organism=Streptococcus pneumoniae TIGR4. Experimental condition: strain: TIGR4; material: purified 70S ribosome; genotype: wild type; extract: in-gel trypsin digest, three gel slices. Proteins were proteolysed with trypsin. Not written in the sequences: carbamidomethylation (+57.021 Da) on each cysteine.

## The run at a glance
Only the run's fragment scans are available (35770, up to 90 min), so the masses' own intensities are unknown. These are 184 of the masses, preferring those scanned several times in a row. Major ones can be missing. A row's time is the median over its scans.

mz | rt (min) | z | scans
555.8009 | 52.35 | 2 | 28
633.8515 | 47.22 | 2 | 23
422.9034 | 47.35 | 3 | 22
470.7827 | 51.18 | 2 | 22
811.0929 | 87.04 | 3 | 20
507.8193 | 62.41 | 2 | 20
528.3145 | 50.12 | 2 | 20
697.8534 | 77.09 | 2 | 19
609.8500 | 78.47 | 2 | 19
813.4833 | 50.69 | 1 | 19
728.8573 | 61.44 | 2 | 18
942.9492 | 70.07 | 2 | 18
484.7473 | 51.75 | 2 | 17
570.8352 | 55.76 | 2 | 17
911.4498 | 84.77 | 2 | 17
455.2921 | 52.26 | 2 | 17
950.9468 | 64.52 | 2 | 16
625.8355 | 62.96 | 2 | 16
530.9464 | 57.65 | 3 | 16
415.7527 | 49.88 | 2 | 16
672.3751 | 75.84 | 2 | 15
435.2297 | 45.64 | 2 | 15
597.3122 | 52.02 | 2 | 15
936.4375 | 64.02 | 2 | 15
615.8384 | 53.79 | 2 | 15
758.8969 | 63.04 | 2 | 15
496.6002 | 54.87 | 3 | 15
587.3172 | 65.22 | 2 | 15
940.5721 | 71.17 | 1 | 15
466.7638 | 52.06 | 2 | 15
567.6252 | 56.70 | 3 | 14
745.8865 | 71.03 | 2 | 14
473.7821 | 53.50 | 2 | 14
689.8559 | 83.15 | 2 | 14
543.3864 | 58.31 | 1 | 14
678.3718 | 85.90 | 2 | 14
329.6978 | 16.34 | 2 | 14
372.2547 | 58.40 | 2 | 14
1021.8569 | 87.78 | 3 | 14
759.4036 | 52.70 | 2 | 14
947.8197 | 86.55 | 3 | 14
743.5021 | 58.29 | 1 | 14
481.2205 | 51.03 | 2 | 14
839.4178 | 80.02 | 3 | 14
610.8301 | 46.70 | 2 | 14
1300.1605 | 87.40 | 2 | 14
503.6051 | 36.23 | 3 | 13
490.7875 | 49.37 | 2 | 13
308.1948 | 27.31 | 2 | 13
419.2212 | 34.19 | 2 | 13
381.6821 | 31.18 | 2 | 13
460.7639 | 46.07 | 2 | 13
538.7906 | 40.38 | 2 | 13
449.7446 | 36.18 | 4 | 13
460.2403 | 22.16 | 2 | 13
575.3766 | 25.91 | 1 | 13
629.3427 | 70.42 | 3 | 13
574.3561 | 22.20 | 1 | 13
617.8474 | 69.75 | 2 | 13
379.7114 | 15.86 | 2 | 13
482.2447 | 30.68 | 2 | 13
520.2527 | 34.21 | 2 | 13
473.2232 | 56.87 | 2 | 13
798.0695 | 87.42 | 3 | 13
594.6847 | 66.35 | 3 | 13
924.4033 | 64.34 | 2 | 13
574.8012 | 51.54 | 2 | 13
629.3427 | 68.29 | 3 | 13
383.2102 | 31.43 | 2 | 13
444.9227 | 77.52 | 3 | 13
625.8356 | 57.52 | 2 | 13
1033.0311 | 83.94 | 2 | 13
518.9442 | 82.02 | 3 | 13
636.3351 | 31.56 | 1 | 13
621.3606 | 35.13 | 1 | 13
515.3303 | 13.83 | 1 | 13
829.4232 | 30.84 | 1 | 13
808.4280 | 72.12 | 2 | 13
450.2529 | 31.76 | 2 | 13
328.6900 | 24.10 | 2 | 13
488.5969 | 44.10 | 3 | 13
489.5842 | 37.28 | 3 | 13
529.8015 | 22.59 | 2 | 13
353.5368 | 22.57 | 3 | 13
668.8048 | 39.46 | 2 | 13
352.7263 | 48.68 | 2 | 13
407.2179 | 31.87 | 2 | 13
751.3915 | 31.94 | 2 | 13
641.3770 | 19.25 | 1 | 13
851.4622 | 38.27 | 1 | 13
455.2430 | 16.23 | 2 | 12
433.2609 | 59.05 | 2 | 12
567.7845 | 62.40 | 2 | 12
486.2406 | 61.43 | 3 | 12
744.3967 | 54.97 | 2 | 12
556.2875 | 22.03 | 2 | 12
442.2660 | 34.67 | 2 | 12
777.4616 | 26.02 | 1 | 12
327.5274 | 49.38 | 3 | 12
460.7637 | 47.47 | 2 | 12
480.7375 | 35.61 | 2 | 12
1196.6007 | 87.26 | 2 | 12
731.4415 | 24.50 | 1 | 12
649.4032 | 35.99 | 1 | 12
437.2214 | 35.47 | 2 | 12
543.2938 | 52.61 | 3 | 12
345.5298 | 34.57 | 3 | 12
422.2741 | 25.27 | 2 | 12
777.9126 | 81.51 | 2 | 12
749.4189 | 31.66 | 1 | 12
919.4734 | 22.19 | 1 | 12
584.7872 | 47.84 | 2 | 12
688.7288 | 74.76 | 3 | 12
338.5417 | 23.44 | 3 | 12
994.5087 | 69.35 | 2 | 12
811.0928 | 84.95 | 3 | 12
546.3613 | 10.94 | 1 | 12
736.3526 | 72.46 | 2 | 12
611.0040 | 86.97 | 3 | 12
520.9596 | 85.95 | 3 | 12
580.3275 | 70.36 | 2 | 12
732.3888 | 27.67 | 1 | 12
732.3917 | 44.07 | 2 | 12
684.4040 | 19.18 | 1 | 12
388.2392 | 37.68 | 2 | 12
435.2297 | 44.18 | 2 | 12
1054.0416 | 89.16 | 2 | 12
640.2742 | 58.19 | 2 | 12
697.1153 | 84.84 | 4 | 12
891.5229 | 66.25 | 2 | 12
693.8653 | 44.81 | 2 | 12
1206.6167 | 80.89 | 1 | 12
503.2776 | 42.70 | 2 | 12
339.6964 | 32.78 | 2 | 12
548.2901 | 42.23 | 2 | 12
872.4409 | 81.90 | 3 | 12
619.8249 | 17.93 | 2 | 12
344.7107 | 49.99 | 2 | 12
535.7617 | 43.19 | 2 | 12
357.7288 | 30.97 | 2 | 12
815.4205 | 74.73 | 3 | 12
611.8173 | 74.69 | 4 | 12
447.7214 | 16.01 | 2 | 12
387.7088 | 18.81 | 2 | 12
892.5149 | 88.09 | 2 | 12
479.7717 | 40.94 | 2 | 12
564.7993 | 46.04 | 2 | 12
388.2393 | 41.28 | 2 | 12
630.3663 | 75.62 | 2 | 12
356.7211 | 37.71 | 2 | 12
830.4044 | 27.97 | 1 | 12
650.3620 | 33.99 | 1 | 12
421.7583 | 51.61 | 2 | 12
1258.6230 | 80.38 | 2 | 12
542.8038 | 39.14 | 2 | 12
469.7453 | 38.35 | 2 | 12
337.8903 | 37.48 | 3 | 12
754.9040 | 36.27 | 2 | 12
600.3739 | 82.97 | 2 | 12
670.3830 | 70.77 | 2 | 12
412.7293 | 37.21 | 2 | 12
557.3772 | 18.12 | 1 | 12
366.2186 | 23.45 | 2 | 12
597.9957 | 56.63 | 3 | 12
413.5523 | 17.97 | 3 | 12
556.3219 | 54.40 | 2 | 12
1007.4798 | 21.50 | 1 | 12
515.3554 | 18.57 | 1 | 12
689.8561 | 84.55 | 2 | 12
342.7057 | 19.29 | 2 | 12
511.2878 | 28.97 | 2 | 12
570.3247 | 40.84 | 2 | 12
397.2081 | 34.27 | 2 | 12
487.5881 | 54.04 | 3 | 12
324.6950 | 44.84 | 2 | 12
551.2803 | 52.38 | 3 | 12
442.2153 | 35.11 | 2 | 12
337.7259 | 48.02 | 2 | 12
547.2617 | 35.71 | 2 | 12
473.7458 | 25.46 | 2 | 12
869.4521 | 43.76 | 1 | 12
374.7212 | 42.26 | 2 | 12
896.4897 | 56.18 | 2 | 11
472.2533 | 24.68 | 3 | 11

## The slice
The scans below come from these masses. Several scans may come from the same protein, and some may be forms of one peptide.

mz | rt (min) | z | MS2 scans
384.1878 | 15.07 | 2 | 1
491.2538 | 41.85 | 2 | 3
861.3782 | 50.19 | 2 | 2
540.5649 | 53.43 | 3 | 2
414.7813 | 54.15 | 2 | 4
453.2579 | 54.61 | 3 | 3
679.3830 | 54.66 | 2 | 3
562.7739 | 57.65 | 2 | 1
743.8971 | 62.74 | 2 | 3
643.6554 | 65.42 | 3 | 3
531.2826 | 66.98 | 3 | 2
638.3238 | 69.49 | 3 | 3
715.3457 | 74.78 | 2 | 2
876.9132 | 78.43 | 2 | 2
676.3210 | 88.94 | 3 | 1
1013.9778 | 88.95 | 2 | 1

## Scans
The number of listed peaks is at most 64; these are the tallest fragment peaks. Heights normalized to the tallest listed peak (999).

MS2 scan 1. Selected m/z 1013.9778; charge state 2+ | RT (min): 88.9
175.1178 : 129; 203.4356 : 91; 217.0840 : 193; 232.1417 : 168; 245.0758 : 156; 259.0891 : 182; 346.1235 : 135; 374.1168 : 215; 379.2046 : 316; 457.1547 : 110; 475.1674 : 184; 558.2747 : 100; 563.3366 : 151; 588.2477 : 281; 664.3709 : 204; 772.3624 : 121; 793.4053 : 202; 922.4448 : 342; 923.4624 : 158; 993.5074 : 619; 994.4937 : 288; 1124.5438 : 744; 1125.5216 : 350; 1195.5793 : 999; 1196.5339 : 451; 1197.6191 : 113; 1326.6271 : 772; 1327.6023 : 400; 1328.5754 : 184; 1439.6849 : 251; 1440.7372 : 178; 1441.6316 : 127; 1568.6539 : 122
Top hit: ITDEELMAMAEETAIFGR
Certainty: 99%
Next best: none
From: Probable cation-transporting ATPase exp7 (exp7, P35597)
Peak assignments:
175.1178	y1+
232.1417	y2+
245.0758	DE internal
259.0891	EE internal
346.1235	TDE internal
374.1168	DEE internal
379.2046	y3+
475.1674	TDEE internal
563.3366	y5+
588.2477	b5+
664.3709	y6+
793.4053	y7+
922.4448	y8+
993.5074	y9+
1124.5438	y10+
1195.5793	y11+
1326.6271	y12+
1439.6849	y13+

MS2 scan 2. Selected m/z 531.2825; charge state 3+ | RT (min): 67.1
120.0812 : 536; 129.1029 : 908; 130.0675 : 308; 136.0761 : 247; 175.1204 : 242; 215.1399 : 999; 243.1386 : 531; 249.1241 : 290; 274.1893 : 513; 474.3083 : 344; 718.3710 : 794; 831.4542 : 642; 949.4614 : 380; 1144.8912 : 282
Top hit: LEEFNKIEDSIVR
Certainty: 99%
Next best: none
From: Threonine dehydratase (SP_0454, A0A0H2UNT1)
Peak assignments:
120.0812	imm(F)
175.1204	y1+
215.1399	a2+
243.1386	b2+
274.1893	y2+
474.3083	y4+
718.3710	y6+
831.4542	y7+

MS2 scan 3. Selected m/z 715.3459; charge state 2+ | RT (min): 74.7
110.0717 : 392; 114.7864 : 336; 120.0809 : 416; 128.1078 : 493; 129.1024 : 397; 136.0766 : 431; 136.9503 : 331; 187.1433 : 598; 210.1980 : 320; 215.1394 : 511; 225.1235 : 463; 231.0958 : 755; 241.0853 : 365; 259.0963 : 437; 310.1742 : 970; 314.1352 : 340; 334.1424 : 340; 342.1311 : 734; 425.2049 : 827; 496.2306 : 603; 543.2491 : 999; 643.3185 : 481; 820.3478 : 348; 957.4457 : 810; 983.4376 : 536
Top hit: EETLSNLFADYK
Certainty: 90%
Next best: none
From: Threonine dehydratase (SP_0454, A0A0H2UNT1)
Peak assignments:
120.0809	imm(F)
129.1024	y1-H2O+
136.0766	imm(Y)
187.1433	TL-CO internal
215.1394	TL internal
231.0958	a2+
241.0853	b2-H2O+
259.0963	b2+
310.1742	y2+
334.1424	FAD internal
342.1311	b3-H2O+
425.2049	y3+
496.2306	y4+
643.3185	y5+

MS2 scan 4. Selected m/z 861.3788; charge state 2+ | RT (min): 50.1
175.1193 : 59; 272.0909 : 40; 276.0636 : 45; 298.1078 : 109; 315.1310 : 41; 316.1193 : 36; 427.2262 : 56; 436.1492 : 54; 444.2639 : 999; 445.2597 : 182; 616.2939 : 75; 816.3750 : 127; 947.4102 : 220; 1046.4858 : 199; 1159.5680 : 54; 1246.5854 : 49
Top hit: EADCSIVMAEGDPATR
Certainty: 99%
Next best: none
From: Probable cation-transporting ATPase exp7 (exp7, P35597)
Peak assignments:
175.1193	y1+
276.0636	DC internal
298.1078	b3-H2O+
316.1193	b3+
427.2262	y4-NH3+
444.2639	y4+
616.2939	y6+
816.3750	y8+
947.4102	y9+
1046.4858	y10+
1159.5680	y11+
1246.5854	y12+

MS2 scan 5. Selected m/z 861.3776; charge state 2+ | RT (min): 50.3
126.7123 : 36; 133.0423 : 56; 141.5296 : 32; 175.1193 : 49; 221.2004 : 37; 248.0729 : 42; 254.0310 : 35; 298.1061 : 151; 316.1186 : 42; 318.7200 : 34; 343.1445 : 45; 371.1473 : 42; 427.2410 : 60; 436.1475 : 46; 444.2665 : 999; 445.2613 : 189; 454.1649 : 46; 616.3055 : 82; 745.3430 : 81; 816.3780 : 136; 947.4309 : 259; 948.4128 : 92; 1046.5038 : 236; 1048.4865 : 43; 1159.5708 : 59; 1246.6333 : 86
Same precursor as scan 4 and at about the same time. Recurring here: scan 4's b3+, y1+, y6+, y8+, y9+, y10+ and y11+.
Top hit: EADCSIVMAEGDPATR
Certainty: 99%
Next best: none
From: Probable cation-transporting ATPase exp7 (exp7, P35597)
Peak assignments:
133.0423	imm(C(cam))
175.1193	y1+
298.1061	b3-H2O+
316.1186	b3+
616.3055	y6+
745.3430	y7+
816.3780	y8+
947.4309	y9+
1046.5038	y10+
1159.5708	y11+
1246.6333	y12+

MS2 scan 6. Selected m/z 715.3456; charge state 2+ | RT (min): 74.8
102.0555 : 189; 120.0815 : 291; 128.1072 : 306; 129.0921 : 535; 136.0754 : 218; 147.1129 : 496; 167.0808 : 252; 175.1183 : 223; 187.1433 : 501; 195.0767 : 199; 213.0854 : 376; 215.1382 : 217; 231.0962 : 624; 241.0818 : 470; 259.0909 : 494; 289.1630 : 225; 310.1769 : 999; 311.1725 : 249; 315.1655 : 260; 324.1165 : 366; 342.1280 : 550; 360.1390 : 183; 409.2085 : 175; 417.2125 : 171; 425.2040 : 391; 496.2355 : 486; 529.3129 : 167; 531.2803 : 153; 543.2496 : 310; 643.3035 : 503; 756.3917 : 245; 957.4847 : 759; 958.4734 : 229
Same precursor as scan 3 and at about the same time. The peaks in common include that scan's b2+, y2+, y3+, y4+ and y5+.
Top hit: EETLSNLFADYK
Certainty: 99%
Next best: none
From: Threonine dehydratase (SP_0454, A0A0H2UNT1)
Peak assignments:
102.0555	a1+
120.0815	imm(F)
136.0754	imm(Y)
147.1129	y1+
187.1433	TL-CO internal
215.1382	TL internal
231.0962	a2+
241.0818	b2-H2O+
259.0909	b2+
310.1769	y2+
315.1655	LSN internal
342.1280	b3-H2O+
360.1390	b3+
425.2040	y3+
496.2355	y4+
643.3035	y5+
756.3917	y6+
957.4847	y8+

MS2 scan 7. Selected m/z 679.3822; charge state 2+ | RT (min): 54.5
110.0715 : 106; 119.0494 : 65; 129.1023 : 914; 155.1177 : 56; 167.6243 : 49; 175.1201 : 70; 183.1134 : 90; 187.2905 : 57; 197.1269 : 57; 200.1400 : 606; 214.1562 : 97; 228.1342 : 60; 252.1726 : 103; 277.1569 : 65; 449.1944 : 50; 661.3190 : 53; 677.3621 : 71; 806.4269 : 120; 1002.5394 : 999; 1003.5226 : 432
Top hit: NIKPVEQNFLR
Certainty: 99%
Next best: none
From: Probable cation-transporting ATPase exp7 (exp7, P35597)
Peak assignments:
175.1201	y1+
197.1269	PV internal
200.1400	a2+
228.1342	b2+
677.3621	y5+
806.4269	y6+
1002.5394	y8+

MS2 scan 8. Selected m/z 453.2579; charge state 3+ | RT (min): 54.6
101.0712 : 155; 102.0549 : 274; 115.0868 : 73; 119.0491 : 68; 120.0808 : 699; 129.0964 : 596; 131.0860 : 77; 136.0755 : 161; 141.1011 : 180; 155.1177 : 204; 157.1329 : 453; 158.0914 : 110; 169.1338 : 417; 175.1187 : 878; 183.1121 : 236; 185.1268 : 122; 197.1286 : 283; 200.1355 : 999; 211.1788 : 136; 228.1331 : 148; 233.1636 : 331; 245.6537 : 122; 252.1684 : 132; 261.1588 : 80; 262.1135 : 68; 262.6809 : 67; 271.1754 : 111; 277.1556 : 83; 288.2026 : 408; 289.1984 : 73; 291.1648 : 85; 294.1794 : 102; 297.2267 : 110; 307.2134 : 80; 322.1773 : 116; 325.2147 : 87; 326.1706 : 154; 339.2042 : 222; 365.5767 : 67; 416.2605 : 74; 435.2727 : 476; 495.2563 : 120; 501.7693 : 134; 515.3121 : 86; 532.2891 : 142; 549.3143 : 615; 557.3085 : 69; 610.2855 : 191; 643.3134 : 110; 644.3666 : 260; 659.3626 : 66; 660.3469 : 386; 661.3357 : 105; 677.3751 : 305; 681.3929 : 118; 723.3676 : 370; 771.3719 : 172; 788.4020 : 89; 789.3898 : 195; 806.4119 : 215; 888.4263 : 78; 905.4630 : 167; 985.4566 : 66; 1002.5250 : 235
Same neutral mass as scan 7, in a different charge state and at about the same time. The peaks in common include scan 7's b2+, y1+, y5+, y6+ and y8+.
Top hit: NIKPVEQNFLR
Certainty: 99%
Next best: none
From: Probable cation-transporting ATPase exp7 (exp7, P35597)
Peak assignments:
101.0712	imm(Q)
102.0549	imm(E)
120.0808	imm(F)
158.0914	y1-NH3+
169.1338	PV-CO internal
175.1187	y1+
197.1286	PV internal
200.1355	a2+
228.1331	b2+
233.1636	FL-CO internal
261.1588	FL internal
271.1754	y2-NH3+
288.2026	y2+
326.1706	PVE internal
339.2042	b3-NH3+
435.2727	y3+
501.7693	y8++
532.2891	y4-NH3+
549.3143	y4+
557.3085	y9-NH3++
660.3469	y5-NH3+
677.3751	y5+
681.3929	b6+
788.4020	y6-H2O+
789.3898	y6-NH3+
806.4119	y6+
1002.5250	y8+

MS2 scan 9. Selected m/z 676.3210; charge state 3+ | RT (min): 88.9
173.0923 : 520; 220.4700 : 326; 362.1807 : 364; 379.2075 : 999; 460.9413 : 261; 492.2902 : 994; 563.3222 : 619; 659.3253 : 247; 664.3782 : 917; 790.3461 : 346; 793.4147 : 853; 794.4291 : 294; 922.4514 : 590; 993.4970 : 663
Same neutral mass as scan 1, at another charge and at about the same time. Recurring here: scan 1's y3+, y6+, y7+, y8+ and y9+.
Top hit: ITDEELMAMAEETAIFGR
Certainty: 90%
Next best: none
From: Probable cation-transporting ATPase exp7 (exp7, P35597)
Peak assignments:
173.0923	TA internal
362.1807	y3-NH3+
379.2075	y3+
492.2902	y4+
563.3222	y5+
664.3782	y6+
793.4147	y7+
922.4514	y8+
993.4970	y9+

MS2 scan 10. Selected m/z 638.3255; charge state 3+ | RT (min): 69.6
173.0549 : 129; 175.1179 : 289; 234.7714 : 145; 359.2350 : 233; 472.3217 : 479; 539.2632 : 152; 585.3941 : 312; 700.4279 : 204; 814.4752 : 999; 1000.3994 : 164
Top hit: AGHTTAMTGDGVNDILALR
Certainty: 90%
Next best: none
From: Probable cation-transporting ATPase exp7 (exp7, P35597)
Peak assignments:
173.0549	GD internal
175.1179	y1+
359.2350	y3+
472.3217	y4+
539.2632	b6+
585.3941	y5+
700.4279	y6+
814.4752	y7+
1000.3994	b11+

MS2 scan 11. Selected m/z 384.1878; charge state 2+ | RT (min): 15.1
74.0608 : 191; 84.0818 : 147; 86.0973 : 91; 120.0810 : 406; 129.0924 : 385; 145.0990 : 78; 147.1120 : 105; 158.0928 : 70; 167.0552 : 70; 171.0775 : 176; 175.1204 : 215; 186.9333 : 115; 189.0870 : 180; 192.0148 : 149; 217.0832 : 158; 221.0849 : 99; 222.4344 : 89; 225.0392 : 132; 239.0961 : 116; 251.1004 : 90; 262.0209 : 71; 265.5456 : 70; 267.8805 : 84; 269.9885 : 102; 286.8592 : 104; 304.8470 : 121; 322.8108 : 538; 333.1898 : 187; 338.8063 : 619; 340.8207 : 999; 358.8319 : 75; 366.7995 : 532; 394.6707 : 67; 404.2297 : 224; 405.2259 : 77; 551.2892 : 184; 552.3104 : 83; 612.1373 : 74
Top hit: TDFASAR
Certainty: 95%
Next best: none
From: Threonine dehydratase (SP_0454, A0A0H2UNT1)
Peak assignments:
74.0608	a1+
120.0810	imm(F)
158.0928	y1-NH3+
175.1204	y1+
189.0870	a2+
217.0832	b2+
333.1898	y3+
404.2297	y4+
551.2892	y5+

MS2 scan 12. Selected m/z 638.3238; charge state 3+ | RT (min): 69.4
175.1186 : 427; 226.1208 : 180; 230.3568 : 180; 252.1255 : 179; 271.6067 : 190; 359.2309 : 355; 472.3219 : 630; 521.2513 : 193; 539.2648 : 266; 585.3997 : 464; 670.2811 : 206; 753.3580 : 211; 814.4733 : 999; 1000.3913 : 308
The same precursor as scan 10 and at about the same time. Shared peaks include scan 10's b6+, y1+, y4+, y5+ and y7+.
Top hit: AGHTTAMTGDGVNDILALR
Certainty: 90%
Next best: none
From: Probable cation-transporting ATPase exp7 (exp7, P35597)
Peak assignments:
175.1186	y1+
472.3219	y4+
521.2513	b6-H2O+
539.2648	b6+
585.3997	y5+
814.4733	y7+

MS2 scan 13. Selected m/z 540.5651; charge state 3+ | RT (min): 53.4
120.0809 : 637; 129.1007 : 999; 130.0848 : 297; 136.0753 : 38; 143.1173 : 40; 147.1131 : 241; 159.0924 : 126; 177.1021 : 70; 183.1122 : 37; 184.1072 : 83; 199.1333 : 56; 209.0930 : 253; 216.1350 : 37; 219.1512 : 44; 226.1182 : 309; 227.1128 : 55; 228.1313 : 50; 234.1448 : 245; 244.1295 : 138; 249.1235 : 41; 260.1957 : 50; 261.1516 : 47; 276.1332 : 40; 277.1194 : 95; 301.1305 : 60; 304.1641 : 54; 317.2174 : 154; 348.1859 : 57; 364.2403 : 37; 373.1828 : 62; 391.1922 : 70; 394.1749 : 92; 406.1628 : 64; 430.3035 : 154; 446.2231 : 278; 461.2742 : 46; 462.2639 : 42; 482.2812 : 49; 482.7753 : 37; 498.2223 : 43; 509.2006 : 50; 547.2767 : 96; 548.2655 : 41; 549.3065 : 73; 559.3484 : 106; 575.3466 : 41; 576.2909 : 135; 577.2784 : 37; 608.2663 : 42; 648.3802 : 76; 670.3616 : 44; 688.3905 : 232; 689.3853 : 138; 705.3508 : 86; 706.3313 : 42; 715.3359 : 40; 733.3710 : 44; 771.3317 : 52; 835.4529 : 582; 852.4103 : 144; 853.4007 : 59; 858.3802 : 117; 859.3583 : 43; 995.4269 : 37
Top hit: AGFADYHSYVDCSK
Certainty: 99%
Next best: none
From: Probable cation-transporting ATPase exp7 (exp7, P35597)
Peak assignments:
120.0809	imm(F)
129.1007	y1-H2O+
130.0848	y1-NH3+
136.0753	imm(Y)
147.1131	y1+
216.1350	y2-H2O+
234.1448	y2+
276.1332	b3+
394.1749	y3+
498.2223	y8++
509.2006	y4+
608.2663	y5+
771.3317	y6+
858.3802	y7+
995.4269	y8+
Another precursor seems to contribute: DKFEELGLK, charge 2, m/z 539.79; its peaks: b2+ 244.1295, y2+ 260.1957, y3+ 317.2174, y4+ 430.3035, y5+ 559.3484, y6+ 688.3905, y7+ 835.4529

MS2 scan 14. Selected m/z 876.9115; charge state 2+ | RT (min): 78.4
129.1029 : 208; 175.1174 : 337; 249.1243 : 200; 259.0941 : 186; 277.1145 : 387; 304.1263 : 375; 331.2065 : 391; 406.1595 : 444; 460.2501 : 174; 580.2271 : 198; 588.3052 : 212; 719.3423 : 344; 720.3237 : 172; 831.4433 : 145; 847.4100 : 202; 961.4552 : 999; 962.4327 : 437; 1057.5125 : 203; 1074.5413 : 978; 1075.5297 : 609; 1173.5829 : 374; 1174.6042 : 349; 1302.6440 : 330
Top hit: SSFEEVLNQMQEGVR
Certainty: 99%
Next best: none
From: Threonine dehydratase (SP_0454, A0A0H2UNT1)
Peak assignments:
175.1174	y1+
259.0941	EE internal
304.1263	b3-H2O+
331.2065	y3+
406.1595	FEE internal
460.2501	y4+
580.2271	b5+
588.3052	y5+
719.3423	y6+
847.4100	y7+
961.4552	y8+
1057.5125	y9-NH3+
1074.5413	y9+
1173.5829	y10+
1302.6440	y11+

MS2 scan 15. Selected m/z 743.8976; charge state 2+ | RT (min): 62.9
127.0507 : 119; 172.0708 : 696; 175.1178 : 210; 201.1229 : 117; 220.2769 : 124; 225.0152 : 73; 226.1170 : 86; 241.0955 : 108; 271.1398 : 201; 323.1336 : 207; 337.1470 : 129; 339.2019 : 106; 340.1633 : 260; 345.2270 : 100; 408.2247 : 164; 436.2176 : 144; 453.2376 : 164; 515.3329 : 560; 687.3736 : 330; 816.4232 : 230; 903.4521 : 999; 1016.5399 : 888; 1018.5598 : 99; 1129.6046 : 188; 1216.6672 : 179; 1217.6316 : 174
Top hit: GNVSIISEGDAVGLR
Certainty: 99%
Next best: none
From: Threonine dehydratase (SP_0454, A0A0H2UNT1)
Peak assignments:
172.0708	b2+
175.1178	y1+
201.1229	SI internal
271.1398	b3+
340.1633	b4-H2O+
345.2270	y3+
453.2376	b5-H2O+
515.3329	y5+
687.3736	y7+
816.4232	y8+
903.4521	y9+
1016.5399	y10+
1129.6046	y11+
1216.6672	y12+

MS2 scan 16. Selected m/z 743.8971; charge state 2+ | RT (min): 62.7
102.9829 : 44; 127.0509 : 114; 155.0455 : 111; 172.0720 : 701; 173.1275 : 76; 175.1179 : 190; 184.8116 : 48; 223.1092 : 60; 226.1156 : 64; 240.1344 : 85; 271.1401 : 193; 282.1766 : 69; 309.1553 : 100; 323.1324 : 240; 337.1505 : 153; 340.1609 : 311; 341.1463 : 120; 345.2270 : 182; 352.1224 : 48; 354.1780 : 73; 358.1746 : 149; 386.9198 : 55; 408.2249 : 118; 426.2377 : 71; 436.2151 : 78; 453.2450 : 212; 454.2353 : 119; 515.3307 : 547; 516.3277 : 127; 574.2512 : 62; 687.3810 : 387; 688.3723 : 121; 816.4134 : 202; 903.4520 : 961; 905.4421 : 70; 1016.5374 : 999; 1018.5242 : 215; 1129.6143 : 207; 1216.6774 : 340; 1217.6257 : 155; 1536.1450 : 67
The same precursor as scan 15 and at about the same time. The peaks in common include that scan's y3+, y5+, y7+, y8+, y9+, y10+, y11+ and y12+.
Top hit: GNVSIISEGDAVGLR
Certainty: 99%
Next best: none
From: Threonine dehydratase (SP_0454, A0A0H2UNT1)
Peak assignments:
155.0455	b2-NH3+
172.0720	b2+
175.1179	y1+
271.1401	b3+
340.1609	b4-H2O+
341.1463	b4-NH3+
345.2270	y3+
358.1746	b4+
453.2450	b5-H2O+
454.2353	b5-NH3+
515.3307	y5+
687.3810	y7+
816.4134	y8+
903.4520	y9+
1016.5374	y10+
1129.6143	y11+
1216.6774	y12+

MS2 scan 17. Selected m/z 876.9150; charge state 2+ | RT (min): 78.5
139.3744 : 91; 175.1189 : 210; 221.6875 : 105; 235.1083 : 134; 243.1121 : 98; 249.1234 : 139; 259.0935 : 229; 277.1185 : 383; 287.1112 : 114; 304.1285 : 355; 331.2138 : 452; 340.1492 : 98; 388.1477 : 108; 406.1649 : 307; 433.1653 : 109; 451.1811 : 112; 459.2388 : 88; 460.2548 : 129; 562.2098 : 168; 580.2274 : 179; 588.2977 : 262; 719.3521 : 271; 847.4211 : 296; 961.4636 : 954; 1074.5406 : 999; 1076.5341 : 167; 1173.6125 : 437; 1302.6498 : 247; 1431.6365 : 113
Same precursor as scan 14 and at about the same time. Recurring here: scan 14's y1+, y3+, y4+, y6+, y7+, y8+, y9+ and y11+.
Top hit: SSFEEVLNQMQEGVR
Certainty: 99%
Next best: none
From: Threonine dehydratase (SP_0454, A0A0H2UNT1)
Peak assignments:
175.1189	y1+
235.1083	SF internal
243.1121	NQ internal
249.1234	FE-CO internal
259.0935	EE internal
277.1185	FE internal
304.1285	b3-H2O+
331.2138	y3+
406.1649	FEE internal
433.1653	b4-H2O+
451.1811	b4+
460.2548	y4+
562.2098	b5-H2O+
580.2274	b5+
719.3521	y6+
847.4211	y7+
961.4636	y8+
1074.5406	y9+
1173.6125	y10+
1302.6498	y11+

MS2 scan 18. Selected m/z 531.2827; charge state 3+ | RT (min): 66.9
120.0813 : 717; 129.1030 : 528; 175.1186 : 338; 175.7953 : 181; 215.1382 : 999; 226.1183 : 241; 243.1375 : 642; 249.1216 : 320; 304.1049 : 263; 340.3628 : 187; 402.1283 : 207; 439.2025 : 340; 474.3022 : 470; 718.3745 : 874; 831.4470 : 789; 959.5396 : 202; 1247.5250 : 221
The same precursor as scan 2 and at about the same time. The peaks in common include that scan's b2+, y1+, y4+, y6+ and y7+.
Top hit: LEEFNKIEDSIVR
Certainty: 99%
Next best: none
From: Threonine dehydratase (SP_0454, A0A0H2UNT1)
Peak assignments:
120.0813	imm(F)
175.1186	y1+
215.1382	a2+
243.1375	b2+
474.3022	y4+
718.3745	y6+
831.4470	y7+
959.5396	y8+

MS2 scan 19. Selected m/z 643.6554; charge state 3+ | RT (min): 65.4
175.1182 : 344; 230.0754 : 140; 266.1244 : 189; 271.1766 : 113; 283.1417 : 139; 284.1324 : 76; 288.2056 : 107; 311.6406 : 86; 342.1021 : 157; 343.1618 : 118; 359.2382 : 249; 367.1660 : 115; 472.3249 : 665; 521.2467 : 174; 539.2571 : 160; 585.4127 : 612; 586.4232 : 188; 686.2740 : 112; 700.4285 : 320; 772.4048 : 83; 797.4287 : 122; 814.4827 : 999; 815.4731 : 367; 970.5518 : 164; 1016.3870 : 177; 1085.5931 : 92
Against scan 10, this peptide measures about 15.99 Da heavier. Shared peaks include scan 10's b6+, y1+, y3+, y4+, y6+ and y7+.
Top hit: AGHTTAM(ox)TGDGVNDILALR
Certainty: 99%
Next best: none
From: Probable cation-transporting ATPase exp7 (exp7, P35597)
Peak assignments:
175.1182	y1+
230.0754	ND internal
266.1244	b3+
271.1766	y2-NH3+
288.2056	y2+
343.1618	NDI internal
359.2382	y3+
367.1660	b4+
472.3249	y4+
521.2467	b6-H2O+
539.2571	b6+
585.4127	y5+
700.4285	y6+
814.4827	y7+
970.5518	y9+
1085.5931	y10+

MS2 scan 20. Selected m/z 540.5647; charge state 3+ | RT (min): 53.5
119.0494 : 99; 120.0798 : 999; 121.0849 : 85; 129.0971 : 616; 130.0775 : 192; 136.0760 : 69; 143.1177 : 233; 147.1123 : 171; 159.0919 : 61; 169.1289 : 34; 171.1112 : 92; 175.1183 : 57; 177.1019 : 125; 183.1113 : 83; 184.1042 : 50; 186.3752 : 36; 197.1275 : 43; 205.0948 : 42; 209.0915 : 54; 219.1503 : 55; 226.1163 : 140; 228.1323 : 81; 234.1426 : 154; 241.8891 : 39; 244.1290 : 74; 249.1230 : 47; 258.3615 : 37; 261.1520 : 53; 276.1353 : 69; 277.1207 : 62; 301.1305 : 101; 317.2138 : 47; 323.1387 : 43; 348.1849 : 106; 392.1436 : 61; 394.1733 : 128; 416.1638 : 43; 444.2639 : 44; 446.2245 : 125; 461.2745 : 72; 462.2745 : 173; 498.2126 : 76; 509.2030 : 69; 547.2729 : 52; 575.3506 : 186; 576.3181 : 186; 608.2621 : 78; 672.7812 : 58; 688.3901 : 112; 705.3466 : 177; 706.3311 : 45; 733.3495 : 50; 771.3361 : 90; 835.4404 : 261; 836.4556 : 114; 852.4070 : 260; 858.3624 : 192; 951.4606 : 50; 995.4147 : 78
Same precursor as scan 13 and at about the same time. Recurring here: scan 13's y2+, y3+, y4+, y5+, y6+, y7+, y8+ and y8++.
Top hit: AGFADYHSYVDCSK
Certainty: 99%
Next best: none
From: Probable cation-transporting ATPase exp7 (exp7, P35597)
Peak assignments:
120.0798	imm(F)
121.0849	imm(F) M+1
136.0760	imm(Y)
147.1123	y1+
234.1426	y2+
276.1353	b3+
394.1733	y3+
498.2126	y8++
509.2030	y4+
608.2621	y5+
672.7812	y11++
771.3361	y6+
858.3624	y7+
995.4147	y8+

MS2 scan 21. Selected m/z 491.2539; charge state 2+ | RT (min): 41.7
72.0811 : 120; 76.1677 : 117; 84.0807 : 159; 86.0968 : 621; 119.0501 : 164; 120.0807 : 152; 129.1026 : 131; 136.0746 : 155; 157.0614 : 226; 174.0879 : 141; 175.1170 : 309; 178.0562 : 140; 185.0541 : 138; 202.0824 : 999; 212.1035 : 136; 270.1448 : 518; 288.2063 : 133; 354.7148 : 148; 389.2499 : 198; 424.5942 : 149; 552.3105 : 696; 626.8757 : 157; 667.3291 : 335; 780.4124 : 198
Top hit: SNLDYTIR
Certainty: 99%
Next best: none
From: Threonine dehydratase (SP_0454, A0A0H2UNT1)
Peak assignments:
86.0968	imm(L/I)
136.0746	imm(Y)
174.0879	a2+
175.1170	y1+
185.0541	b2-NH3+
202.0824	b2+
288.2063	y2+
389.2499	y3+
552.3105	y4+
667.3291	y5+
780.4124	y6+

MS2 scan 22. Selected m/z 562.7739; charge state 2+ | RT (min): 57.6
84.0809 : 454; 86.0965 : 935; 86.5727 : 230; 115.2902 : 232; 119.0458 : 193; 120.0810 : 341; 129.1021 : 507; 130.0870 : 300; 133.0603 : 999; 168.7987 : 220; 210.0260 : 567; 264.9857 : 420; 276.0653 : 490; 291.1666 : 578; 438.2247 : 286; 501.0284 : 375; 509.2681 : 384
Top hit: DCLNLAFSGK
Certainty: 90%
Next best: none
From: Threonine dehydratase (SP_0454, A0A0H2UNT1)
Peak assignments:
84.0809	imm(K-NH3)
86.0965	imm(L/I)
120.0810	imm(F)
129.1021	y1-H2O+
130.0870	y1-NH3+
276.0653	b2+
291.1666	y3+
509.2681	y5+

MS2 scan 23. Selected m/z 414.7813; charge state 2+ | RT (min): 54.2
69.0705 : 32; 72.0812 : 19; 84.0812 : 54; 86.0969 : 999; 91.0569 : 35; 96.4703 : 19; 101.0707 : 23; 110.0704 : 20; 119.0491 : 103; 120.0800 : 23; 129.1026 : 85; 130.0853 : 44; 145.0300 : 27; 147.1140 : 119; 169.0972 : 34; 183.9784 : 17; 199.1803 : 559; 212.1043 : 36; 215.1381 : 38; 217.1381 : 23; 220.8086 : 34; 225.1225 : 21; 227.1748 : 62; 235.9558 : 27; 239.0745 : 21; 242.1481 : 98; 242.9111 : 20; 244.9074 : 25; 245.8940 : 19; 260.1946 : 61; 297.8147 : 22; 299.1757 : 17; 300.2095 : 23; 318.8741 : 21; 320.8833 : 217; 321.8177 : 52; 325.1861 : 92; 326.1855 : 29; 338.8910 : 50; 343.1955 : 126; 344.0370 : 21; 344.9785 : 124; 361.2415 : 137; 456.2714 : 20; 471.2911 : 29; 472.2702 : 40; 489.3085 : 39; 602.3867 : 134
Top hit: LIIQTLK
Certainty: 85%
Next best: none
From: Probable cation-transporting ATPase exp7 (exp7, P35597)
Peak assignments:
84.0812	imm(K-NH3)
86.0969	imm(L/I)
101.0707	imm(Q)
129.1026	y1-H2O+
130.0853	y1-NH3+
147.1140	y1+
199.1803	a2+
215.1381	TL internal
227.1748	b2+
242.1481	IQ internal
260.1946	y2+
325.1861	IQT-H2O internal
343.1955	IQT internal
361.2415	y3+
471.2911	y4-H2O+
472.2702	y4-NH3+
489.3085	y4+
602.3867	y5+

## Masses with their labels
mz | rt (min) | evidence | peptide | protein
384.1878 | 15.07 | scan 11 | TDFASAR | Threonine dehydratase (A0A0H2UNT1)
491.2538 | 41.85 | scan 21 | SNLDYTIR | Threonine dehydratase (A0A0H2UNT1)
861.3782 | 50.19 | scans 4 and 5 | EADCSIVMAEGDPATR | exp7
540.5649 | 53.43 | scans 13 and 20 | AGFADYHSYVDCSK | exp7
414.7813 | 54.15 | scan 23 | LIIQTLK | exp7
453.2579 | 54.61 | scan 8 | NIKPVEQNFLR | exp7
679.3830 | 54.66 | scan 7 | NIKPVEQNFLR | exp7
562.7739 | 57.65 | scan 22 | DCLNLAFSGK | Threonine dehydratase (A0A0H2UNT1)
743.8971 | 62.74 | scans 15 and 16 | GNVSIISEGDAVGLR | Threonine dehydratase (A0A0H2UNT1)
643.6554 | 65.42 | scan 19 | AGHTTAM(ox)TGDGVNDILALR | exp7
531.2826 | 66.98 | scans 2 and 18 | LEEFNKIEDSIVR | Threonine dehydratase (A0A0H2UNT1)
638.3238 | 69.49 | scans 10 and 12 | AGHTTAMTGDGVNDILALR | exp7
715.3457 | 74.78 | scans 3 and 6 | EETLSNLFADYK | Threonine dehydratase (A0A0H2UNT1)
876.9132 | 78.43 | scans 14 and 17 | SSFEEVLNQMQEGVR | Threonine dehydratase (A0A0H2UNT1)
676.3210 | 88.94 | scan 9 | ITDEELMAMAEETAIFGR | exp7
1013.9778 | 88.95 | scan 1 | ITDEELMAMAEETAIFGR | exp7

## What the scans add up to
- Scans 1, 4, 5, 7, 8, 9, 10, 12, 13, 19, 20 and 23: 6 peptides of Probable cation-transporting ATPase exp7 (exp7, P35597). These scans cover residues 476-507, 515-521, 523-557 and 649-659 of its 778 residues.
- Scans 2, 3, 6, 11, 14, 15, 16, 17, 18, 21 and 22: 7 peptides of Threonine dehydratase (SP_0454, A0A0H2UNT1). These scans cover residues 184-191, 210-216, 225-237, 335-349, 362-371, 373-384 and 410-424 of its 630 residues.